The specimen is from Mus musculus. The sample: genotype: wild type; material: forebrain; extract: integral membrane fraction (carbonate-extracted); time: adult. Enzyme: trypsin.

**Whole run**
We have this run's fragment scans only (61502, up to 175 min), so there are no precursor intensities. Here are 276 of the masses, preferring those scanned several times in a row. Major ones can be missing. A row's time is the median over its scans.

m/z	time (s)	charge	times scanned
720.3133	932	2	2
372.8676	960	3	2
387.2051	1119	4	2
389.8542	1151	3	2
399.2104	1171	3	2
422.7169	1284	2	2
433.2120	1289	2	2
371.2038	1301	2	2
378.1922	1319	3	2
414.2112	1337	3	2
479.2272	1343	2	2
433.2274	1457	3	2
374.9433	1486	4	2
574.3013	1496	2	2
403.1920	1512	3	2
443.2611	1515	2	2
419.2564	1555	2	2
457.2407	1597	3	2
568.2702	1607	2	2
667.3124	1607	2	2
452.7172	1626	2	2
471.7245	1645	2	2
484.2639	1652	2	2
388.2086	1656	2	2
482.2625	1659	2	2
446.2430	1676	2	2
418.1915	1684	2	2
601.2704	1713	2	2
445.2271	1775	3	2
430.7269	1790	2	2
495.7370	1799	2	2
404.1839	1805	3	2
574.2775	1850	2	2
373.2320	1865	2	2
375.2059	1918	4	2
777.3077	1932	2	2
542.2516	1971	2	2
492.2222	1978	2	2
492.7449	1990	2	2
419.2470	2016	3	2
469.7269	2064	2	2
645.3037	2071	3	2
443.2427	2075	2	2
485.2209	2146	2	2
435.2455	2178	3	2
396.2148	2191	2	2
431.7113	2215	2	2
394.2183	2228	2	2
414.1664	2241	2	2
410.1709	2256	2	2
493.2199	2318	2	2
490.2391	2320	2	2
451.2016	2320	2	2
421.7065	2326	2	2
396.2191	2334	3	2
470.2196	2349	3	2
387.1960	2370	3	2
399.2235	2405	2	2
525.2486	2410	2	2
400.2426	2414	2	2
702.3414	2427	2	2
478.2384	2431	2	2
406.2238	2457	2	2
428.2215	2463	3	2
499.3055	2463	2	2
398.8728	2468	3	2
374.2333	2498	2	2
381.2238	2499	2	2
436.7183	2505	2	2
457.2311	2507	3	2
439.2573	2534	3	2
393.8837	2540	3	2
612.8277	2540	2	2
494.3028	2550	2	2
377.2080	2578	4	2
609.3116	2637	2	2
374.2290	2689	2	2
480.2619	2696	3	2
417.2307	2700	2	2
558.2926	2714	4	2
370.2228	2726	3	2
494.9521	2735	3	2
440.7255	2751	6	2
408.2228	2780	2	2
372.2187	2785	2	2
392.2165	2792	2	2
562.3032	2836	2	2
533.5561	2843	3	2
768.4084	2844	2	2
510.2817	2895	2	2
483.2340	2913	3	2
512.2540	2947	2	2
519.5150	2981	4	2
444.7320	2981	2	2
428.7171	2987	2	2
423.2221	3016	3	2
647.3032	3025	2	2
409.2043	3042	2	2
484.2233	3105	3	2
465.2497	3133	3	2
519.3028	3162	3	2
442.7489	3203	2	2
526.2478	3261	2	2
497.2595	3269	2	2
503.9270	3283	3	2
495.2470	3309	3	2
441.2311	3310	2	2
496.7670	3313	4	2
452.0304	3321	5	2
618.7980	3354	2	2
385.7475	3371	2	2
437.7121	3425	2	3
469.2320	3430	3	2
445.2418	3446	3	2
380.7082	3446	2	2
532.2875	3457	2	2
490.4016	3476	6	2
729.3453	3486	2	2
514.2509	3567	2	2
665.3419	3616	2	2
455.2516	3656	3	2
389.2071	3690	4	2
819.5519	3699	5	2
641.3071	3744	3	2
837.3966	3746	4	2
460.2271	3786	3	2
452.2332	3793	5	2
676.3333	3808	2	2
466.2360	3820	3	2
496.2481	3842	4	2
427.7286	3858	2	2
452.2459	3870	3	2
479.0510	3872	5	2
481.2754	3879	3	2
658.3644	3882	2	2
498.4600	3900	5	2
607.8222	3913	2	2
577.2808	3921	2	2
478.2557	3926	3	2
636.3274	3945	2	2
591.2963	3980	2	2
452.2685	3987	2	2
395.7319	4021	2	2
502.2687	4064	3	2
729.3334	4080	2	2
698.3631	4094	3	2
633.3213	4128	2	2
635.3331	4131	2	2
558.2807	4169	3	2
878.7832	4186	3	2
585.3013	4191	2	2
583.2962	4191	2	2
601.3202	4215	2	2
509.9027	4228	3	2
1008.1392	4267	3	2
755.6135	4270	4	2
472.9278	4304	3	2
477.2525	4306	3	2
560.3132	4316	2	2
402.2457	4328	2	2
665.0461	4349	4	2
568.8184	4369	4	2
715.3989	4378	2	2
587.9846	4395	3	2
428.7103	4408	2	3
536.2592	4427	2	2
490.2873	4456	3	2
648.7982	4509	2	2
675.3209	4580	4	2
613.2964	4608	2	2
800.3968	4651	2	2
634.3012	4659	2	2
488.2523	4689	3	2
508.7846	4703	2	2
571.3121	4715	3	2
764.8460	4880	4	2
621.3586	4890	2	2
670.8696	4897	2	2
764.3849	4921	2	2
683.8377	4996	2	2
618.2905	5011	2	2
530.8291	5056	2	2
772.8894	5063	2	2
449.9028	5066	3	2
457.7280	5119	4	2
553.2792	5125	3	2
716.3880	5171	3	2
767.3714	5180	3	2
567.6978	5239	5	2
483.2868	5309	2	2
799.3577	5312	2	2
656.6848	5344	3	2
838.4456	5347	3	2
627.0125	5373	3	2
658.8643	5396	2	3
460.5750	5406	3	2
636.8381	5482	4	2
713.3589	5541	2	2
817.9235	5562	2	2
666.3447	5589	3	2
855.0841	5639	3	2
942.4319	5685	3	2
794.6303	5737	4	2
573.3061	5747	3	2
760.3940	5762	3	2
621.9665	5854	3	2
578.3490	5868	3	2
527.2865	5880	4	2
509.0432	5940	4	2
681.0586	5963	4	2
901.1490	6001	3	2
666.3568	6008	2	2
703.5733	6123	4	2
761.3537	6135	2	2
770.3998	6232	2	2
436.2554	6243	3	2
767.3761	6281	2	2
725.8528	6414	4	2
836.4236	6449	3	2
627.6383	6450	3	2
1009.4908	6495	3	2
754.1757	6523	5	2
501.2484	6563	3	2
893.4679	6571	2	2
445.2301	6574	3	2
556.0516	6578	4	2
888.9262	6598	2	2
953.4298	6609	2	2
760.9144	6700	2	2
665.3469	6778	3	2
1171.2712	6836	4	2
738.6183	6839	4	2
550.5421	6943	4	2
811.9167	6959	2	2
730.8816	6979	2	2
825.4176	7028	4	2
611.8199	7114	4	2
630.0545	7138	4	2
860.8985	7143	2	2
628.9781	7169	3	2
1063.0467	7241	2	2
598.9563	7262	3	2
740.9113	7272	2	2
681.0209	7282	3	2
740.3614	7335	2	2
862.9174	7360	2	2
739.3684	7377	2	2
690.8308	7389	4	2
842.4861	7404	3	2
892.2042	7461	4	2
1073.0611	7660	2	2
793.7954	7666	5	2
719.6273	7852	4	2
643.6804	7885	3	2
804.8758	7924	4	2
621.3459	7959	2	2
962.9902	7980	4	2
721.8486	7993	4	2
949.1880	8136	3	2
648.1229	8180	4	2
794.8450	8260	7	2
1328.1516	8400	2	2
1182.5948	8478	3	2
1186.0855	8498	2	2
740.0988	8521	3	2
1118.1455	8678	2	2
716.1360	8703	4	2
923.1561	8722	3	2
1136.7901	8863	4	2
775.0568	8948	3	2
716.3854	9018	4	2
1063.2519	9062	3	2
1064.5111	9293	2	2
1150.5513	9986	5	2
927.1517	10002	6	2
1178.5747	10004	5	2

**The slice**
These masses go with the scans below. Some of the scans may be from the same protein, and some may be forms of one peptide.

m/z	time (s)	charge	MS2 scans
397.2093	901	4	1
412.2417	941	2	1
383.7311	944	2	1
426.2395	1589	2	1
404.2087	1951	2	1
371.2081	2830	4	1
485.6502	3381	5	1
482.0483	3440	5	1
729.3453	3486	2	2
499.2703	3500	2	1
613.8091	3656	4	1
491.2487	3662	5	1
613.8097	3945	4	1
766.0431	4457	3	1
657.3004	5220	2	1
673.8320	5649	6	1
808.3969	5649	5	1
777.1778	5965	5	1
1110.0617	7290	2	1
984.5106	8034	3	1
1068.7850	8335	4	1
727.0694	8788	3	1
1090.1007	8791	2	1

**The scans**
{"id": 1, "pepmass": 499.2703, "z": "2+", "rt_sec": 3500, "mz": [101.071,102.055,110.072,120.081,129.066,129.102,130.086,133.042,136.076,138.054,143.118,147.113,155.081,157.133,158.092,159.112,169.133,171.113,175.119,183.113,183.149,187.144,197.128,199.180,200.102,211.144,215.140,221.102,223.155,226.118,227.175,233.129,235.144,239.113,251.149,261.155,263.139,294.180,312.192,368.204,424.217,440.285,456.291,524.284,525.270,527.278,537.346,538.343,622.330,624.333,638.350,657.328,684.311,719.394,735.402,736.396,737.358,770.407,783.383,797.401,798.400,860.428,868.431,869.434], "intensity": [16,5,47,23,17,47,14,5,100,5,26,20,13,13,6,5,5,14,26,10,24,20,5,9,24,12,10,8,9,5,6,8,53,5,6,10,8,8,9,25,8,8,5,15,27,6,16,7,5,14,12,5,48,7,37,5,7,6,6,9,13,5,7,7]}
Explained peaks: y1 +K 147.113 | y2 +N 261.155 | y3 +Y 424.217 | y4 +T 525.270 | y5 +L 638.350 | y6 +P 735.402 | y6^2 368.204 | b2 +YV 263.139 | y1-H2O 129.102 | y1-NH3 130.086 | a2 235.144 | internal PLT-H2O 294.180 | internal PLT 312.192 | imm Y 136.076
Best match: YVPLTYNK (99%)
Protein: Sodium- and chloride-dependent taurine transporter (Slc6a6, O35316)

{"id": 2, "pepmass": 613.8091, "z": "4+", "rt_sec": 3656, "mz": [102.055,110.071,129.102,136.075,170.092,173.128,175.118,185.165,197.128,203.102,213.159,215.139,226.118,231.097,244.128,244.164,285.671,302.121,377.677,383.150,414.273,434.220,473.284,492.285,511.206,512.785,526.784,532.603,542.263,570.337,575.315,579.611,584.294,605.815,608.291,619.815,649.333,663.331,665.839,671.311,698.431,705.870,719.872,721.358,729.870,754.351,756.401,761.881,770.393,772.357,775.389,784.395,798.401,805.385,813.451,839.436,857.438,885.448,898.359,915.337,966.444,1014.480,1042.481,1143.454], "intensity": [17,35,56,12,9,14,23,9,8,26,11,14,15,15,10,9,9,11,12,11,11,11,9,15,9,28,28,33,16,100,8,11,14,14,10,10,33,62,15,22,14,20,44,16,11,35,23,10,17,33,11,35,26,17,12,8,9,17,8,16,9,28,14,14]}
Explained peaks: y1 +R 175.118 | y7 839.436 | y9^2 +GR 526.784 | y10^2 +D 584.294 | y11^2 +A 619.815 | y12^2 +S 663.331 | y13^2 +L 719.872 | y14^2 +E 784.395 | b5 542.263 | b6 +E 671.311 | b7 +T 772.357 | b8 +L 885.448 | b9 +E 1014.480 | y14-H2O^2 775.389 | b7-H2O 754.351 | b7-H2O^2 377.677 | b8-H2O^2 434.220 | imm E 102.055 | imm H 110.071
Best match: RQEGAETLELSADGRPVTT(+27.99)HTR (30%) / RQEGAETLELSADGRPVTTHT(+27.99)R (30%) / RQEGAETLELSADGRPVT(+27.99)THTR (30%)
Protein: Vesicular glutamate transporter 1 (Slc17a7, Q3TXX4)

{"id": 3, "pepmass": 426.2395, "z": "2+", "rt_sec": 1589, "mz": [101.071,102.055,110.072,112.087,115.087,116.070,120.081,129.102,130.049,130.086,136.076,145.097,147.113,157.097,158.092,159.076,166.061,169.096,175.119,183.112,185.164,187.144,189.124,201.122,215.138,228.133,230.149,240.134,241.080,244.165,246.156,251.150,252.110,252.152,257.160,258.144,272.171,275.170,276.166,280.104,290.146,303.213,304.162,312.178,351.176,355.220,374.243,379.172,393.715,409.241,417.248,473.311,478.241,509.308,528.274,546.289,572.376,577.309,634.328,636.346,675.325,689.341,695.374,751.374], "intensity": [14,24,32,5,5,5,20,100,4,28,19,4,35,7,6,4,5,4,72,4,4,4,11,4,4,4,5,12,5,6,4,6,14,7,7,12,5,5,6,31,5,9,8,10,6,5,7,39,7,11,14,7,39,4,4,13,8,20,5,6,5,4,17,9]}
Explained peaks: y1 +K 147.113 | y2 +Q 275.170 | y3 +V 374.243 | y4 +V 473.311 | y5 +V 572.376 | y6^2 +H 355.220 | b3 +(+27.99)-GGH 280.104 | b4 +V 379.172 | b5 +V 478.241 | b6 +V 577.309 | y1-H2O 129.102 | y1-NH3 130.086 | y2-H2O 257.160 | y2-NH3 258.144 | a3 252.110 | a4 351.176 | imm Q 101.071 | imm H 110.072
Best match: (+27.99)-GGHVVVQK (85%)
Protein: Vesicular glutamate transporter 1 (Slc17a7, Q3TXX4)

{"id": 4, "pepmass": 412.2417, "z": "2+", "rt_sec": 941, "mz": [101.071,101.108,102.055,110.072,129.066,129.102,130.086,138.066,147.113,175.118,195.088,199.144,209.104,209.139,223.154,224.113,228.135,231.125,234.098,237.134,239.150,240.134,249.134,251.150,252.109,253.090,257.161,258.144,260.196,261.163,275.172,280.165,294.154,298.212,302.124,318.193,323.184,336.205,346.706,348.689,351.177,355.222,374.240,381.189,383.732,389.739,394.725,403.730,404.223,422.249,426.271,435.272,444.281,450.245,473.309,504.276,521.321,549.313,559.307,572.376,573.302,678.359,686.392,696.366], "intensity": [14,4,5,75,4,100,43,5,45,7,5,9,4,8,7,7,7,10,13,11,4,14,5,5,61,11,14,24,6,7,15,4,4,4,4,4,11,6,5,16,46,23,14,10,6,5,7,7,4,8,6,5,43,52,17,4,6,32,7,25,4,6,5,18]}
Relative to scan 3, this peptide measures about 28.00 Da lighter. Recurring here: scan 3's y1, y2, y3, y4, y5 and y6^2. Moved by the same mass: scan 3's b3 to 252.109, b4 to 351.177, b5 to 450.245, b6 to 549.313.
Explained peaks: y1 +K 147.113 | y2 +Q 275.172 | y3 +V 374.240 | y4 +V 473.309 | y5 +V 572.376 | y6^2 +H 355.222 | y7^2 +G 383.732 | b3 +GGH 252.109 | b4 +V 351.177 | b5 +V 450.245 | b6 +V 549.313 | y1-H2O 129.102 | y1-NH3 130.086 | y2-H2O 257.161 | y2-NH3 258.144 | y6-NH3^2 346.706 | b3-H2O 234.098 | a3 224.113 | a4 323.184 | a5 422.249 | a6 521.321 | prec-NH3^2 403.730 | internal GH 195.088 | internal VV 199.144 | internal HV-CO 209.139 | internal VQ 228.135 | internal HV 237.134 | internal GHV 294.154 | internal VVV 298.212 | internal HVV 336.205 | internal VVVQ 426.271 | internal HVVV 435.272 | imm Q 101.071 | imm K 101.108 | imm H 110.072
Best match: GGHVVVQK (99%)
Protein: Vesicular glutamate transporter 1 (Slc17a7, Q3TXX4)

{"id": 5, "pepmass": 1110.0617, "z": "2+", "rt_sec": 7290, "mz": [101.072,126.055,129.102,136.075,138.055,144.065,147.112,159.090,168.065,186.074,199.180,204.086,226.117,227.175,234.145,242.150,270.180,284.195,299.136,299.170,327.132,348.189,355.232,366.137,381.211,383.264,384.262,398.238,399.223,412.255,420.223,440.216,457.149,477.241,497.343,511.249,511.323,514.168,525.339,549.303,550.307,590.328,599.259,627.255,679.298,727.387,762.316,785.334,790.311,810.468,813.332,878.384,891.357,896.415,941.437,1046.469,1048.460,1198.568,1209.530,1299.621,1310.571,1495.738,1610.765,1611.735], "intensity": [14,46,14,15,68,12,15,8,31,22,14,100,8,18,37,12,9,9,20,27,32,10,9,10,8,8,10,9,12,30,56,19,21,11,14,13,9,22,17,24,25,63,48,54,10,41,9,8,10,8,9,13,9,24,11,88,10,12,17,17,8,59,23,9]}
Explained peaks: y1 +K 147.112 | y2 +S 234.145 | y3 +W 420.223 | y5 +GI 590.328 | y6 +H 727.387 | y7 +C(+47.98) 878.384 | y9 +PA 1046.469 | y10 +Y 1209.530 | y11 +T 1310.571 | b2 +IL 227.175 | b3 +Q 355.232 | b4 +G 412.255 | b5 +L 525.339 | b8 +VEG 810.468 | y1-H2O 129.102 | a2 199.180 | a4 384.262 | a5 497.343 | internal GLV 270.180 | internal LQG 299.170 | internal QGLV 398.238 | internal GLVE 399.223 | internal PAC(+47.98)H 457.149 | internal PAC(+47.98)HG 514.168 | internal PAC(+47.98)HGI 627.255 | imm Q 101.072 | imm Y 136.075 | imm W 159.090
Best match: ILQGLVEGVTYPAC(+47.98)HGIWSK (90%)
Protein: Vesicular glutamate transporter 1 (Slc17a7, Q3TXX4) (or a close relative)

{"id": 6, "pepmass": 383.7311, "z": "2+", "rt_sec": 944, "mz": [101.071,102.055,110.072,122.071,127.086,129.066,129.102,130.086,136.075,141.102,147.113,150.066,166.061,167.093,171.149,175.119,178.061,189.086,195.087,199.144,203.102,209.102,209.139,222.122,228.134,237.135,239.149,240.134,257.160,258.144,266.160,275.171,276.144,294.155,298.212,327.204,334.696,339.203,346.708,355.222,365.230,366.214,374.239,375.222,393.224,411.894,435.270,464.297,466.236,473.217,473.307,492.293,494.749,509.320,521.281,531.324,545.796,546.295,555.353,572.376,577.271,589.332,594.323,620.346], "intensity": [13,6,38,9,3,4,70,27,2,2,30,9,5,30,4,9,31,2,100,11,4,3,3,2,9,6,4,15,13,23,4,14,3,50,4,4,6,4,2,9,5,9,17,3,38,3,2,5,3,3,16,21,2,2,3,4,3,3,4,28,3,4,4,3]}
Relative to scan 4, the neutral mass is about 57.02 Da lighter. Recurring here: scan 4's y1, y2, y3, y4, y5 and y6^2. Moved by the same mass: scan 4's b3 to 195.087 (b2 here), b4 to 294.155 (b3 here), b5 to 393.224 (b4 here), b6 to 492.293 (b5 here).
Explained peaks: y1 +K 147.113 | y2 +Q 275.171 | y3 +V 374.239 | y4 +V 473.307 | y5 +V 572.376 | y6^2 +H 355.222 | b2 +GH 195.087 | b3 +V 294.155 | b4 +V 393.224 | b5 +V 492.293 | b6 +Q 620.346 | y1-H2O 129.102 | y1-NH3 130.086 | y2-H2O 257.160 | y2-NH3 258.144 | y5-NH3 555.353 | y6-NH3^2 346.708 | b3-H2O 276.144 | a2 167.093 | a3 266.160 | a4 365.230 | a5 464.297 | prec-NH3^2 375.222 | internal VV-CO 171.149 | internal VV 199.144 | internal HV-CO 209.139 | internal VQ 228.134 | internal HV 237.135 | internal VVV 298.212 | internal VVQ 327.204 | internal HVVV 435.270 | imm Q 101.071 | imm H 110.072
Best match: GHVVVQK (99%)
Protein: Vesicular glutamate transporter 1 (Slc17a7, Q3TXX4)

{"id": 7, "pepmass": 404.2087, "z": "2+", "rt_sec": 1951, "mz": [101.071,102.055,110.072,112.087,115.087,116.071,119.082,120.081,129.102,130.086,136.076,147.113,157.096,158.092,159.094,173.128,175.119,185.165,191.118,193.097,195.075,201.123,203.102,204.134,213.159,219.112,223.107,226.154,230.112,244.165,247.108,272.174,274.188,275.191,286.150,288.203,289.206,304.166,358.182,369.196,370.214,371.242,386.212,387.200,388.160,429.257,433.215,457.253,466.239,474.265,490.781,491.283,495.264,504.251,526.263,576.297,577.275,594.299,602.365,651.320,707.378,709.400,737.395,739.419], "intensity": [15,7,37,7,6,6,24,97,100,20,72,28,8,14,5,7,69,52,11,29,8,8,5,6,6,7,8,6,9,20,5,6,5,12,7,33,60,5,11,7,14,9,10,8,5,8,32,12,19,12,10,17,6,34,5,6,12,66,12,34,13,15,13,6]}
Explained peaks: y1 +R 175.119 | y4 +GNS 433.215 | y5 +A 504.251 | y6 +F 651.320 | b2 +GV 157.096 | b3 +F 304.166 | y1-NH3 158.092 | y3-H2O 358.182 | a2 129.102 | imm R-NH3 112.087 | imm F 120.081
Best match: GVFAGNSR (50%)
Protein: Protoporphyrinogen oxidase (Ppox, P51175), if the peptide is right

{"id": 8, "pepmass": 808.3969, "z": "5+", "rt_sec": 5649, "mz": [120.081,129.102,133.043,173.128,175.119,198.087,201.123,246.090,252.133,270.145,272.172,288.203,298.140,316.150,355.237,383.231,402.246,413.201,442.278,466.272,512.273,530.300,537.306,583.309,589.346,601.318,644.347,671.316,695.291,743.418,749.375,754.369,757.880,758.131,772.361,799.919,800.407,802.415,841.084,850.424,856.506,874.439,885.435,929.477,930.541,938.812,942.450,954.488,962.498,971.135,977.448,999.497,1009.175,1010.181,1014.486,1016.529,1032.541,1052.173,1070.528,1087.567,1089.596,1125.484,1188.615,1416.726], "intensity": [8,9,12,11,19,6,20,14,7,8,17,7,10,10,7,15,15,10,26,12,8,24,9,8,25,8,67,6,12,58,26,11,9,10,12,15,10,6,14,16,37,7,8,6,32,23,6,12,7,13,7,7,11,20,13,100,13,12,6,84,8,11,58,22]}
Explained peaks: y1 +R 175.119 | y2 +P 272.172 | y4 +GL 442.278 | y5 +F 589.346 | y6 +C(+57.02) 749.375 | y7 +T 850.424 | y9 +DC(+57.02) 1125.484 | y26^3 971.135 | b6 671.316 | b7 +T 772.361 | b8 +L 885.435 | b9 +E 1014.486 | b23^3 841.084 | b26^3 +PPV 938.812 | b28^3 +VD 1010.181 | imm F 120.081 | imm C(cam) 133.043
Best match: RQEGAETLELSADGRPVTTHTRDPPVVDC(+57.02)TC(+57.02)FGLPR (90%)
Protein: Vesicular glutamate transporter 1 (Slc17a7, Q3TXX4)

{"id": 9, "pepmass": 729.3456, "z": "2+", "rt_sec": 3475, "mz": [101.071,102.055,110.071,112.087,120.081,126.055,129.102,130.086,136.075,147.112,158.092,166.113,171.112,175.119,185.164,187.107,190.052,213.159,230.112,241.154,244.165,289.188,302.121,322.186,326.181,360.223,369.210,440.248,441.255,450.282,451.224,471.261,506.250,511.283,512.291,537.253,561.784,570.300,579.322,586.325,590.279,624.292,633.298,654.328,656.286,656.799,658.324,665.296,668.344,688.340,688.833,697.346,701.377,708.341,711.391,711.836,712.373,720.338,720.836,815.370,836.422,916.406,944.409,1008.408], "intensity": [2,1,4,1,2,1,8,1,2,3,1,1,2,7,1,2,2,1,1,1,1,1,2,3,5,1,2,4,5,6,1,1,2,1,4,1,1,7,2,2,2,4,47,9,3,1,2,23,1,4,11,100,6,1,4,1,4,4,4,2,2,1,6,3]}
Explained peaks: y1 +K 147.112 | y3 +FR 450.282 | y4 +E 579.322 | y6 +QE 836.422 | y8^2 +FR 570.300 | b1 +(+42.01)-M(+15.99) 190.052 | b7 1008.408 | b9^2 +FR 656.286 | y1-H2O 129.102 | y1-NH3 130.086 | y8-NH3^2 561.784 | b6-CH4SO 815.370 | b7-CH4SO 944.409 | prec-CH4SO^2 697.346 | prec-H2O^2 720.338 | prec-NH3^2 720.836 | imm Q 101.071 | imm E 102.055 | imm R-NH3 112.087 | imm F 120.081
Best match: (+42.01)-M(+15.99)EFRQEEFRK (90%)
Protein: Vesicular glutamate transporter 1 (Slc17a7, Q3TXX4)

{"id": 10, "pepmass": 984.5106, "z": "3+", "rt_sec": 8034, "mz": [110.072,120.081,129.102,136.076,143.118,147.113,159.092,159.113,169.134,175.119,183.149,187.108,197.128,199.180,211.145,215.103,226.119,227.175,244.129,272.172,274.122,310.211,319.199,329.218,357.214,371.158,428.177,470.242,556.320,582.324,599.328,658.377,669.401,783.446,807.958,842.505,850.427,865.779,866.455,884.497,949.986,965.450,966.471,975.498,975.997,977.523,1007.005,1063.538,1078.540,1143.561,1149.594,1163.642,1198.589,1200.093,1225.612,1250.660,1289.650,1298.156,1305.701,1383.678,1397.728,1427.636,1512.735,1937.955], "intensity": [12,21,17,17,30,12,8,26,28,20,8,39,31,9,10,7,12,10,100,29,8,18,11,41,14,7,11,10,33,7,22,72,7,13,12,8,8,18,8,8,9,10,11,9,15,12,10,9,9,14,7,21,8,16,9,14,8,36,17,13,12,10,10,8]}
Explained peaks: y1 +K 147.113 | y3 +TA 319.199 | y6 +PIE 658.377 | y8 +AI 842.505 | y11 +PSH 1163.642 | y11^2 582.324 | y12 +S 1250.660 | y13 +F 1397.728 | y18^2 949.986 | y19^2 +N 1007.005 | y20^2 +L 1063.538 | y21^2 +C(+57.02) 1143.561 | y22^2 +L 1200.093 | y24^2 +PV 1298.156 | b2 +SV 187.108 | b3 +G 244.129 | b4 +I 357.214 | y1-H2O 129.102 | y24-NH3^2 1289.650 | b3-H2O 226.119 | a2 159.113 | a4 329.218 | internal PV-CO 169.134 | internal IP-CO 183.149 | internal PV 197.128 | internal IP 211.145 | internal DV 215.103 | internal LC(+57.02) 274.122 | internal IPV 310.211 | internal PVLC(+57.02) 470.242 | imm H 110.072 | imm F 120.081
Best match: SVGIPVLC(+57.02)LNATDDVFSPSHAIPIETAK (99%)
Protein: Phospholipase ABHD3 (Abhd3, Q91ZH7)

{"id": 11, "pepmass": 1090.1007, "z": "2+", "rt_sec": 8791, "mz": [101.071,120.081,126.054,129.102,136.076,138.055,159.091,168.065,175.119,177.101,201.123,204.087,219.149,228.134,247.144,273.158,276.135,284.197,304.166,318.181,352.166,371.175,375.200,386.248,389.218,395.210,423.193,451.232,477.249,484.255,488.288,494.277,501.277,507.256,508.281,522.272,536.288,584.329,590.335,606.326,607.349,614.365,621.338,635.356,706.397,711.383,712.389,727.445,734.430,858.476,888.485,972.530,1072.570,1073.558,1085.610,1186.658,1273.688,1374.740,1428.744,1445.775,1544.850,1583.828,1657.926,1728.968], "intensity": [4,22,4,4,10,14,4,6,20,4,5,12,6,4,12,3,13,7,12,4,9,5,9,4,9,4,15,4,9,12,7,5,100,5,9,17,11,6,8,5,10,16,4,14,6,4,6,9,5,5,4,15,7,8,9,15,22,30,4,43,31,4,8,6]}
Explained peaks: y1 +R 175.119 | y5 501.277 | y6 +I 614.365 | y7 +L 727.445 | y8 +M 858.476 | y9 +N 972.530 | y10 +L 1085.610 | y11 +T 1186.658 | y12 +S 1273.688 | y13 +T 1374.740 | y14 +A 1445.775 | y15 +V 1544.850 | y16 +I 1657.926 | y17 +A 1728.968 | b2 +VF 247.144 | b3 +G 304.166 | b4 +F 451.232 | b5 +A 522.272 | b6 +I 635.356 | b7 +V 734.430 | y5-NH3 484.255 | y14-NH3 1428.744 | a2 219.149 | a5 494.277 | internal LN 228.134 | internal GFA 276.135 | internal AIV 284.197 | internal FGF 352.166 | internal GFAI 389.218 | imm F 120.081
Best match: VFGFAIVATSTLNMLIPSAAR (99%)
Protein: Vesicular glutamate transporter 1 (Slc17a7, Q3TXX4)

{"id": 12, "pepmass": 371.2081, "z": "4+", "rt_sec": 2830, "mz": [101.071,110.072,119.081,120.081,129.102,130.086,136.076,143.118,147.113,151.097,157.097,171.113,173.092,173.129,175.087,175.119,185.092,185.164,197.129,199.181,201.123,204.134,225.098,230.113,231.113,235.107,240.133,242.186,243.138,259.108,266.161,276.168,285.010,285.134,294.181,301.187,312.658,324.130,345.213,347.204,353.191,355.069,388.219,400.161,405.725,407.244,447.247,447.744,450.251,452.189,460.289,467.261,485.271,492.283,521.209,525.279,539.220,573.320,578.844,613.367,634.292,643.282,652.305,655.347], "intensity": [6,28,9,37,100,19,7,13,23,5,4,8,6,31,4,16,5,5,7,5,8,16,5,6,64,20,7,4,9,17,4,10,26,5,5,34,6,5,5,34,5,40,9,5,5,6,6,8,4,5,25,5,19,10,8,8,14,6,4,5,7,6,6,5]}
Explained peaks: y1 +K 147.113 | y2 +G 204.134 | y3 +P 301.187 | y3^2 151.097 | y4 +S 388.219 | y5 +P 485.271 | y5^2 243.138 | y6 +K 613.367 | y11^3 407.244 | b3 +DFH 400.161 | b5 +KD 643.282 | y1-H2O 129.102 | y1-NH3 130.086 | y5-H2O 467.261 | a2 235.107 | imm H 110.072 | imm F 120.081
Best match: DFHKDILKPSPGK (99%)
Protein: Sodium- and chloride-dependent taurine transporter (Slc6a6, O35316)
Probably mixed in: DAHQSLLATR [z=3] - y1 175.119 | y2 276.168 | b3 324.130 | y3 347.204 | b4 452.189 | y4 460.289 | b5 539.220 | b6 652.305

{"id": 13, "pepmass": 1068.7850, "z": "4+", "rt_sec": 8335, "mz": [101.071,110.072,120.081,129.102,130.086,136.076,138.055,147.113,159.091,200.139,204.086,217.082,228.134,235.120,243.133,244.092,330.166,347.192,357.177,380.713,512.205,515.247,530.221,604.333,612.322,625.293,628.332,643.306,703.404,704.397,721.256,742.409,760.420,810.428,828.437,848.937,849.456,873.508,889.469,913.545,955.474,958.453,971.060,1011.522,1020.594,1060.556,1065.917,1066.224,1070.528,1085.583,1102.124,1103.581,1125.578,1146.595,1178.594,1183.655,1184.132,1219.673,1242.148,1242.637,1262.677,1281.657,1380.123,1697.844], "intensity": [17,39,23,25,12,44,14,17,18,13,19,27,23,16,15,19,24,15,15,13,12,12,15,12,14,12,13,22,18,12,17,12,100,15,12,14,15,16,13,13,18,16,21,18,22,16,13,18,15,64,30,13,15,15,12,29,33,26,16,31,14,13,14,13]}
Explained peaks: y1 +K 147.113 | y8 760.420 | y8^2 380.713 | y9 +L 873.508 | y18^2 913.545 | y19^2 +D 971.060 | y20^2 +V 1020.594 | y21^2 +Y 1102.124 | y22^2 +Y 1183.655 | y24^2 +SA 1262.677 | b6 530.221 | b7 +I 643.306 | b10 +SLD 958.453 | y1-H2O 129.102 | y1-NH3 130.086 | y8-H2O 742.409 | b6-H2O 512.205 | b7-H2O 625.293 | internal ADG 244.092 | imm Q 101.071 | imm F 120.081 | imm Y 136.076 | imm W 159.091
Best match: TADGGQISLDWFDNNNSAYYVDASTRPTILLLPGLTGTSK (90%)
Protein: Phospholipase ABHD3 (Abhd3, Q91ZH7)

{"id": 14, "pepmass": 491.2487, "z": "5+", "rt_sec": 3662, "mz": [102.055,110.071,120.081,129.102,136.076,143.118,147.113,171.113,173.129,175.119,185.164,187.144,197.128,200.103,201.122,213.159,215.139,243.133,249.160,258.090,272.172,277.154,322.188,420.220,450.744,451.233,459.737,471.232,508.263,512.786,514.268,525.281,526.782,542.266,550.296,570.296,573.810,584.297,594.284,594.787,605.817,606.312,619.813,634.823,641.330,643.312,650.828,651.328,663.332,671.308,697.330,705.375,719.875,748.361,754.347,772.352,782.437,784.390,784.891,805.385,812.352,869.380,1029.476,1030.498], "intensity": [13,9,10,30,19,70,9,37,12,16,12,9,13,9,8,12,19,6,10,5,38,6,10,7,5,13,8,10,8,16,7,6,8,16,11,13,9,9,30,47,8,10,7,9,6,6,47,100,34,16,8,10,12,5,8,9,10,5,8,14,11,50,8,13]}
Compared with scan 8, the neutral mass is about 1585.74 Da lighter. Recurring here: that scan's b6, b7 and y1.
Explained peaks: y1 +R 175.119 | y4 +THT 514.268 | y5 +T(+27.99) 643.312 | y7^2 +PV 420.220 | y9^2 +GR 526.782 | y10^2 +D 584.297 | y11^2 +A 619.813 | y12^2 +S 663.332 | y13^2 +L 719.875 | y14^2 +E 784.390 | b4 471.232 | b5 +A 542.266 | b6 +E 671.308 | b7 +T 772.352 | b7-H2O 754.347 | imm E 102.055 | imm H 110.071 | y14^2 isotope 784.891
Best match: RQEGAETLELSADGRPVT(+27.99)THTR (60%) / RQEGAETLELS(+27.99)ADGRPVTTHTR (10%) / RQEGAETLELSADGRPVTT(+27.99)HTR (5%) / RQEGAETLELSADGRPVTTHT(+27.99)R (5%)
Protein: Vesicular glutamate transporter 1 (Slc17a7, Q3TXX4)

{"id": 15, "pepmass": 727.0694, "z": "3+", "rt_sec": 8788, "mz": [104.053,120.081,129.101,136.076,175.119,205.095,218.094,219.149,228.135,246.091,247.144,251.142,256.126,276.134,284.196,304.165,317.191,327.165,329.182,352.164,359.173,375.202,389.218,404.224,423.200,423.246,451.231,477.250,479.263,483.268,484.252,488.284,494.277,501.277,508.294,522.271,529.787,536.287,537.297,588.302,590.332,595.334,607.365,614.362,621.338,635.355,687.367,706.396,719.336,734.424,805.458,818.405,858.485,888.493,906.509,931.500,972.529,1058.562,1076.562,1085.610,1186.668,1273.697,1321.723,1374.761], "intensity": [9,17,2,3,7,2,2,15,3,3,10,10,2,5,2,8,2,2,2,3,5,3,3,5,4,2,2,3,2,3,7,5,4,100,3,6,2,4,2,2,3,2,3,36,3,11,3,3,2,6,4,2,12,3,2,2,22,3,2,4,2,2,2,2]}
The same neutral mass as scan 11, in a different charge state and at about the same time. Recurring here: scan 11's y1, y5, y6, y8, y9, y10, y11 and y12.
Explained peaks: y1 +R 175.119 | y3 +AA 317.191 | y4 +S 404.224 | y5 +P 501.277 | y5^2 251.142 | y6 +I 614.362 | y8 +ML 858.485 | y9 +N 972.529 | y10 +L 1085.610 | y11 +T 1186.668 | y12 +S 1273.697 | b2 +VF 247.144 | b3 +G 304.165 | b4 +F 451.231 | b5 +A 522.271 | b6 +I 635.355 | b7 +V 734.424 | b8 +A 805.458 | b9 +T 906.509 | b13 1321.723 | y5-H2O 483.268 | y5-NH3 484.252 | b9-H2O 888.493 | a2 219.149 | a5 494.277 | internal FG 205.095 | internal NM-CO 218.094 | internal LN 228.135 | internal NM 246.091 | internal PSA 256.126 | internal GFA 276.134 | internal AIV 284.196 | internal PSAA 327.165 | internal TLN 329.182 | internal FGF 352.164 | internal LNM 359.173 | internal GFAI 389.218 | internal FGFA 423.200 | imm M 104.053 | imm F 120.081
Best match: VFGFAIVATSTLNMLIPSAAR (99%)
Protein: Vesicular glutamate transporter 1 (Slc17a7, Q3TXX4)

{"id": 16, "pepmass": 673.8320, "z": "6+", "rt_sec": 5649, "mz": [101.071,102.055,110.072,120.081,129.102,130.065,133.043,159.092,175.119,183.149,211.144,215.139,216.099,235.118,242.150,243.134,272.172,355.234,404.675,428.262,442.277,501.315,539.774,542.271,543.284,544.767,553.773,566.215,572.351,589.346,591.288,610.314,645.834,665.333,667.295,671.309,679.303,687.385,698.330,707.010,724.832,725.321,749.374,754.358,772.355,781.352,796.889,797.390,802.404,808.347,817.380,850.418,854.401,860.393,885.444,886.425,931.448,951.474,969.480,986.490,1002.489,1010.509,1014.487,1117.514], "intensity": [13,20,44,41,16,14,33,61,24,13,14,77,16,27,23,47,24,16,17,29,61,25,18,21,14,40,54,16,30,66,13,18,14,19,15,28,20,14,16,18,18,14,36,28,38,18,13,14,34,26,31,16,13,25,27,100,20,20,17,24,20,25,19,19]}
Same neutral mass as scan 8, in a different charge state and at about the same time. The peaks in common include scan 8's b8, b9, y1, y2, y4, y5, y6 and y7.
Explained peaks: y1 +R 175.119 | y2 +P 272.172 | y4 +GL 442.277 | y5 +F 589.346 | y6 +C(+57.02) 749.374 | y7 +T 850.418 | b5 542.271 | b6 +E 671.309 | b7 +T 772.355 | b8 +L 885.444 | b9 +E 1014.487 | y15-NH3^2 886.425 | a9 986.490 | imm Q 101.071 | imm E 102.055 | imm H 110.072 | imm F 120.081 | imm C(cam) 133.043
Best match: RQEGAETLELSADGRPVTTHTRDPPVVDC(+57.02)TC(+57.02)FGLPR (90%)
Protein: Vesicular glutamate transporter 1 (Slc17a7, Q3TXX4)
Probably mixed in: IEDSEPHIPLIDDTDAEDDAPTKR [z=4] - b2 243.134 | y4 501.315 | y5 572.351 | y7 802.404 | b7 808.347 | y8 931.448 | y9 1002.489 | y10 1117.514

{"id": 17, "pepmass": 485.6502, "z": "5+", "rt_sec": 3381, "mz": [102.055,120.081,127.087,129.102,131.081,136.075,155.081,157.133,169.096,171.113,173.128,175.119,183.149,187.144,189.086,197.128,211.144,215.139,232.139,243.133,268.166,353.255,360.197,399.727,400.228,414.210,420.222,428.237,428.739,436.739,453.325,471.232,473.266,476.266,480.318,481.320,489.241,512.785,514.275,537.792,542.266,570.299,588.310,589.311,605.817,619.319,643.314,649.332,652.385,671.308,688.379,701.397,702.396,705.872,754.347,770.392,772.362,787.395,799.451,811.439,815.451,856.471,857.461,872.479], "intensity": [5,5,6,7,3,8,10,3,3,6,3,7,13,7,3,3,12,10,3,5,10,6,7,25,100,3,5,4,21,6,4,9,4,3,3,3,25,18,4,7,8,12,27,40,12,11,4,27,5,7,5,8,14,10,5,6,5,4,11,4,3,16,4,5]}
Relative to scan 8, this peptide measures about 1613.73 Da lighter. Shared peaks include that scan's b6, b7 and y1.
Explained peaks: y1 +R 175.119 | y4 +THT 514.275 | y7 +PVT 811.439 | y9^2 +GR 512.785 | y10^2 +D 570.299 | y11^2 +A 605.817 | y12^2 +S 649.332 | y13^2 +L 705.872 | y14^2 +E 770.392 | b3 +RQE 414.210 | b4 +G 471.232 | b5 +A 542.266 | b6 +E 671.308 | b7 +T 772.362 | b12^2 643.314 | b7-H2O 754.347 | imm E 102.055
Best match: RQEGAETLELSADGRPVTTHTR (99%)
Protein: Vesicular glutamate transporter 1 (Slc17a7, Q3TXX4)

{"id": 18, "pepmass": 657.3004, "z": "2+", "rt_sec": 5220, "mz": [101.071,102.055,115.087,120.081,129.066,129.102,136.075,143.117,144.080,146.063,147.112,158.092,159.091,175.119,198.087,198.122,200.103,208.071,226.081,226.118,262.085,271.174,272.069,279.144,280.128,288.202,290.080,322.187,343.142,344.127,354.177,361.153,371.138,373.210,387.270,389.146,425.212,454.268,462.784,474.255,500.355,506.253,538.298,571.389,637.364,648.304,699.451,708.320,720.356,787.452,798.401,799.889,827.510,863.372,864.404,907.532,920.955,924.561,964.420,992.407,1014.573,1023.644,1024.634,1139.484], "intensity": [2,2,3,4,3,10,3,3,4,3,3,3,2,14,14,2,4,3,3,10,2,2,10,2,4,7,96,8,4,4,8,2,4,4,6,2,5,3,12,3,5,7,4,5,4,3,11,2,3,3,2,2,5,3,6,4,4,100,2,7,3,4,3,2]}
Explained peaks: y1 +R 175.119 | y2 +F 322.187 | y7^2 506.253 | b6 863.372 | b7 +E 992.407 | b8 +F 1139.484 | y1-NH3 158.092 | a1 146.063 | a7 964.420 | imm Q 101.071 | imm E 102.055 | imm F 120.081
Best match: (+42.01)-MEFRQEEFR (90%)
Protein: Vesicular glutamate transporter 1 (Slc17a7, Q3TXX4)
Probably mixed in: GAAVNLTLVTPEK [z=2] - b2 129.066 | y1 147.112 | b3 200.103 | y3 373.210 | y4 474.255 | y7 787.452

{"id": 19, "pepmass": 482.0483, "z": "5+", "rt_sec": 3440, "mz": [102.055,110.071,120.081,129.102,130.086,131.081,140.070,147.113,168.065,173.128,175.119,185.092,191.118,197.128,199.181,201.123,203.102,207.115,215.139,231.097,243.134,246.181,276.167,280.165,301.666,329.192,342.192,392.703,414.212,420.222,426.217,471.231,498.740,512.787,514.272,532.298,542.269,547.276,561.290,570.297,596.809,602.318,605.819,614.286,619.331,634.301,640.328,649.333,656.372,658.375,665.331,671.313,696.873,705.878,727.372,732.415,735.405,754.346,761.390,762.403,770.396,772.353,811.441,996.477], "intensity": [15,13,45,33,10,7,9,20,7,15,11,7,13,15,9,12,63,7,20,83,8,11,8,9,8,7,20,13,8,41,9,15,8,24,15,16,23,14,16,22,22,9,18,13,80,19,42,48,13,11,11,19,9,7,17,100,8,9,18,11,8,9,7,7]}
Compared with scan 17, this peptide measures about 18.01 Da lighter. Recurring here: that scan's y1, y4, y7, y9^2, y10^2, y11^2, y12^2 and y13^2. Moved by the same mass, divided by the ion's charge: scan 17's y14^2 to 761.390.
Explained peaks: y1 +R 175.119 | y2 +T 276.167 | y3^2 +H 207.115 | y4 +T 514.272 | y7 +PVT 811.441 | y9^2 +GR 512.787 | y9^3 342.192 | y10^2 +D 570.297 | y11^2 +A 605.819 | y12^2 +S 649.333 | y13^2 +L 705.878 | y14^2 +E(-18.01) 761.390 | b3 +RQE 414.212 | b4 +G 471.231 | b5 +A 542.269 | b6 +E 671.313 | b7 +T 772.353 | b9 +LE(-18.01) 996.477 | b9^2 498.740 | b19^3 665.331 | y10-H2O^2 561.290 | y11-H2O^2 596.809 | y12-H2O^2 640.328 | y13-H2O^2 696.873 | b7-H2O 754.346 | imm E 102.055 | imm H 110.071
Best match: RQEGAETLE(-18.01)LSADGRPVTTHTR (75%) / RQEGAET(-18.01)LELSADGRPVTTHTR (10%)
Protein: Vesicular glutamate transporter 1 (Slc17a7, Q3TXX4), if the peptide is right

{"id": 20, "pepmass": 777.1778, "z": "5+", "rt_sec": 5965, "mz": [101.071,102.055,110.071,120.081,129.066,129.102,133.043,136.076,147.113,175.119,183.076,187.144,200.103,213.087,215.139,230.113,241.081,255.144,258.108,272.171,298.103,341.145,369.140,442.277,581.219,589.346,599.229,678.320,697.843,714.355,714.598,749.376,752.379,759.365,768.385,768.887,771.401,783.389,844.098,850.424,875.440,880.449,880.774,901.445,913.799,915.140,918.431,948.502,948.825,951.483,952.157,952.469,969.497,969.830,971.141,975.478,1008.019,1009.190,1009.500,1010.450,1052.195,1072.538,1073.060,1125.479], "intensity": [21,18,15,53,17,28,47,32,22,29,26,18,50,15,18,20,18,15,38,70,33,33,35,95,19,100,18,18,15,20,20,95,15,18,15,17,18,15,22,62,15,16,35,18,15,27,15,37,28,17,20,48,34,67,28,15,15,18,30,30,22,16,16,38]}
Against scan 8, the neutral mass is about 156.10 Da lighter. Recurring here: that scan's y1, y2, y4, y5, y6, y7, y9 and y26^3.
Explained peaks: y1 +R 175.119 | y2 +P 272.171 | y4 +GL 442.277 | y5 +F 589.346 | y6 +C(+57.02) 749.376 | y7 +T 850.424 | y8 +C(+57.02) 1010.450 | y9 +D 1125.479 | y13^2 759.365 | y26^3 971.141 | y32^5 714.355 | b2 +QE 258.108 | y2-NH3 255.144 | b2-NH3 241.081 | b3-NH3 298.103 | b4-NH3 369.140 | b6-NH3 599.229 | a1 101.071 | a2 230.113 | internal GA 129.066 | internal TL-CO 187.144 | internal DP 213.087 | internal TL 215.139 | imm E 102.055 | imm H 110.071 | imm F 120.081 | imm C(cam) 133.043
Best match: QEGAETLELSADGRPVTTHTRDPPVVDC(+57.02)TC(+57.02)FGLPR (90%)
Protein: Vesicular glutamate transporter 1 (Slc17a7, Q3TXX4)

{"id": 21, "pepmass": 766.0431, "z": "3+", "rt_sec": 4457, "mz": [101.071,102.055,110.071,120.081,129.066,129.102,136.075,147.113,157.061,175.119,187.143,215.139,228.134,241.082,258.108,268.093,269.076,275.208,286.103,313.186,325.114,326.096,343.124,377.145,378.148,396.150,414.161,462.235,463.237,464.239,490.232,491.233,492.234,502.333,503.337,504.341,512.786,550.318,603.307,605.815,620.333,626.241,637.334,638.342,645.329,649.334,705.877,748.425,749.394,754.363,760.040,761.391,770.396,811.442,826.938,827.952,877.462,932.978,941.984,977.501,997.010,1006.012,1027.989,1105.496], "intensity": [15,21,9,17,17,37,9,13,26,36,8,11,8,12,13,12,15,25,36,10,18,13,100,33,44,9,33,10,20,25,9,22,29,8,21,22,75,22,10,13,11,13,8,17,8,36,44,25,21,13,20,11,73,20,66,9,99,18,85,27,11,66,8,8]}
Against scan 17, the neutral mass is about 128.11 Da lighter. The peaks in common include that scan's y1, y7, y9^2, y11^2, y12^2, y13^2 and y14^2. Moved by the same mass: scan 17's b3 to 286.103 (b2 here), b4 to 343.124 (b3 here), b5 to 414.161 (b4 here).
Explained peaks: y1 +R 175.119 | y7 811.442 | y9^2 +GR 512.786 | y11^2 +AD 605.815 | y12^2 +S 649.334 | y13^2 +L 705.877 | y14^2 +E 770.396 | y15^2 +L 826.938 | y16^2 +T 877.462 | y17^2 +E 941.984 | y18^2 +A 977.501 | y19^2 +G 1006.012 | b1 +(+27.99)-Q 157.061 | b2 +E 286.103 | b3 +G 343.124 | b4 +A 414.161 | y14-H2O^2 761.391 | y17-H2O^2 932.978 | y19-H2O^2 997.010 | b2-H2O 268.093 | b2-NH3 269.076 | b3-H2O 325.114 | b3-NH3 326.096 | b4-H2O 396.150 | b6-H2O 626.241 | a1 129.066 | a2 258.108 | prec-H2O^3 760.040 | internal TL-CO 187.143 | internal TL 215.139 | internal PVTTHT 637.334 | imm Q 101.071 | imm E 102.055 | imm H 110.071
Best match: (+27.99)-QEGAETLELSADGRPVTTHTR (85%)
Protein: Vesicular glutamate transporter 1 (Slc17a7, Q3TXX4)

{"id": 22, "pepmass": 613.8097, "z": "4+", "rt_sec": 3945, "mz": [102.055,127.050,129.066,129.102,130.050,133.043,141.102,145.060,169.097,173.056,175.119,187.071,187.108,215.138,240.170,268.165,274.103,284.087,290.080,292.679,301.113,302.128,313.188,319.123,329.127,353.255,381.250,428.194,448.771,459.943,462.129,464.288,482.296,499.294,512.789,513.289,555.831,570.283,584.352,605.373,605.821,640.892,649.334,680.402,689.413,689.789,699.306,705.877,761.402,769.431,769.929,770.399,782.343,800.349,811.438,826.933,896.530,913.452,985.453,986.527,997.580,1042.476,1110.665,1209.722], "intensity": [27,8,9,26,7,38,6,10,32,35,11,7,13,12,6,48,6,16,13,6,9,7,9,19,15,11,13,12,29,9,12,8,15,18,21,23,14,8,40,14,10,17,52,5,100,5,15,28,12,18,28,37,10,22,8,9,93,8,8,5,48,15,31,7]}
Explained peaks: none made
Best match: not identified

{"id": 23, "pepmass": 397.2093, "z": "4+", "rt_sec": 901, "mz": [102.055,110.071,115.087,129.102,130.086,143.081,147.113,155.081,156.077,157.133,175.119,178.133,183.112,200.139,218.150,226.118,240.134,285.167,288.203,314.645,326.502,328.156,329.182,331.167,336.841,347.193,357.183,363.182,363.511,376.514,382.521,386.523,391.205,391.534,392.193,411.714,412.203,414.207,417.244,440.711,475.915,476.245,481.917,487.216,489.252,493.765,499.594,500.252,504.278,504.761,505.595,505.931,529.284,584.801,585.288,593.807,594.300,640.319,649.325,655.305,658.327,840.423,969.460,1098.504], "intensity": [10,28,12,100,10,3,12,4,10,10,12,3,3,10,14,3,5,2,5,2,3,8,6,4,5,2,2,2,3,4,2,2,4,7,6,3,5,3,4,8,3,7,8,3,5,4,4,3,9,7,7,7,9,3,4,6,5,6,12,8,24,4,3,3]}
Explained peaks: y1 +K 147.113 | y2 +A 218.150 | y3 +E 347.193 | y8^2 493.765 | y9^2 +A 529.284 | y10^2 +E 593.807 | y11^2 +E 658.327 | y12^3 +K 481.917 | y13^3 +A 505.595 | b2 +AA 143.081 | y1-H2O 129.102 | y1-NH3 130.086 | y2-H2O 200.139 | y3-H2O 329.182 | y10-H2O^2 584.801 | y10-NH3^2 585.288 | y11-H2O^2 649.325 | a2 115.087 | imm E 102.055 | y13^3 isotope 505.931
Best match: AAKEEAERPEKEAK (99%)
Protein: Glucosidase 2 subunit beta (Prkcsh, O08795)

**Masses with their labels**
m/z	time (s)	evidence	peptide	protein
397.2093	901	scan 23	AAKEEAERPEKEAK	Prkcsh
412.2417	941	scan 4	GGHVVVQK	Slc17a7
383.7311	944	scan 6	GHVVVQK	Slc17a7
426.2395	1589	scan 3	(+27.99)-GGHVVVQK	Slc17a7
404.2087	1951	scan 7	GVFAGNSR (only a guess)	Ppox, if the peptide is right
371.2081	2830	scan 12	DFHKDILKPSPGK	Slc6a6
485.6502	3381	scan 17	RQEGAETLELSADGRPVTTHTR	Slc17a7
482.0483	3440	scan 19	RQEGAETLE(-18.01)LSADGRPVTTHTR (uncertain)	Slc17a7, if the peptide is right
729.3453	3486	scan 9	(+42.01)-M(+15.99)EFRQEEFRK	Slc17a7
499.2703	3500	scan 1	YVPLTYNK	Slc6a6
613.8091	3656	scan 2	RQEGAETLELSADGRPVTT(+27.99)HTR (site uncertain)	Slc17a7
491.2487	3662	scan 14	RQEGAETLELSADGRPVT(+27.99)THTR (site uncertain)	Slc17a7
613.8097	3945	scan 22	unknown	-
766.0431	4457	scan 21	(+27.99)-QEGAETLELSADGRPVTTHTR	Slc17a7
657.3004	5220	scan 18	(+42.01)-MEFRQEEFR	Slc17a7
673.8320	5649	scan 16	RQEGAETLELSADGRPVTTHTRDPPVVDC(+57.02)TC(+57.02)FGLPR	Slc17a7
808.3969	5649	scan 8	RQEGAETLELSADGRPVTTHTRDPPVVDC(+57.02)TC(+57.02)FGLPR	Slc17a7
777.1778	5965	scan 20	QEGAETLELSADGRPVTTHTRDPPVVDC(+57.02)TC(+57.02)FGLPR	Slc17a7
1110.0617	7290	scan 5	ILQGLVEGVTYPAC(+47.98)HGIWSK	Slc17a7 (or a close relative)
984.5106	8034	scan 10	SVGIPVLC(+57.02)LNATDDVFSPSHAIPIETAK	Abhd3
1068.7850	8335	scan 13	TADGGQISLDWFDNNNSAYYVDASTRPTILLLPGLTGTSK	Abhd3
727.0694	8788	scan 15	VFGFAIVATSTLNMLIPSAAR	Slc17a7
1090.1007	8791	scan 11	VFGFAIVATSTLNMLIPSAAR	Slc17a7

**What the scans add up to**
- Scans 1 and 12: 2 peptides of Sodium- and chloride-dependent taurine transporter (Slc6a6, O35316). These scans cover residues 12-24 and 527-534 of its 621 residues.
- Scans 2, 3, 4, 5, 6, 8, 9, 11, 14, 15, 16, 17, 18, 20 and 21: 10 peptides of Vesicular glutamate transporter 1 (Slc17a7, Q3TXX4). These scans cover residues 1-10, 26-61, 99-106, 146-166 and 177-196 of its 560 residues. 1 of the peptides could also come from a close relative. Scan 19 may belong here too.
- Scans 10 and 13: 2 peptides of Phospholipase ABHD3 (Abhd3, Q91ZH7). These scans cover residues 114-153 and 333-360 of its 411 residues.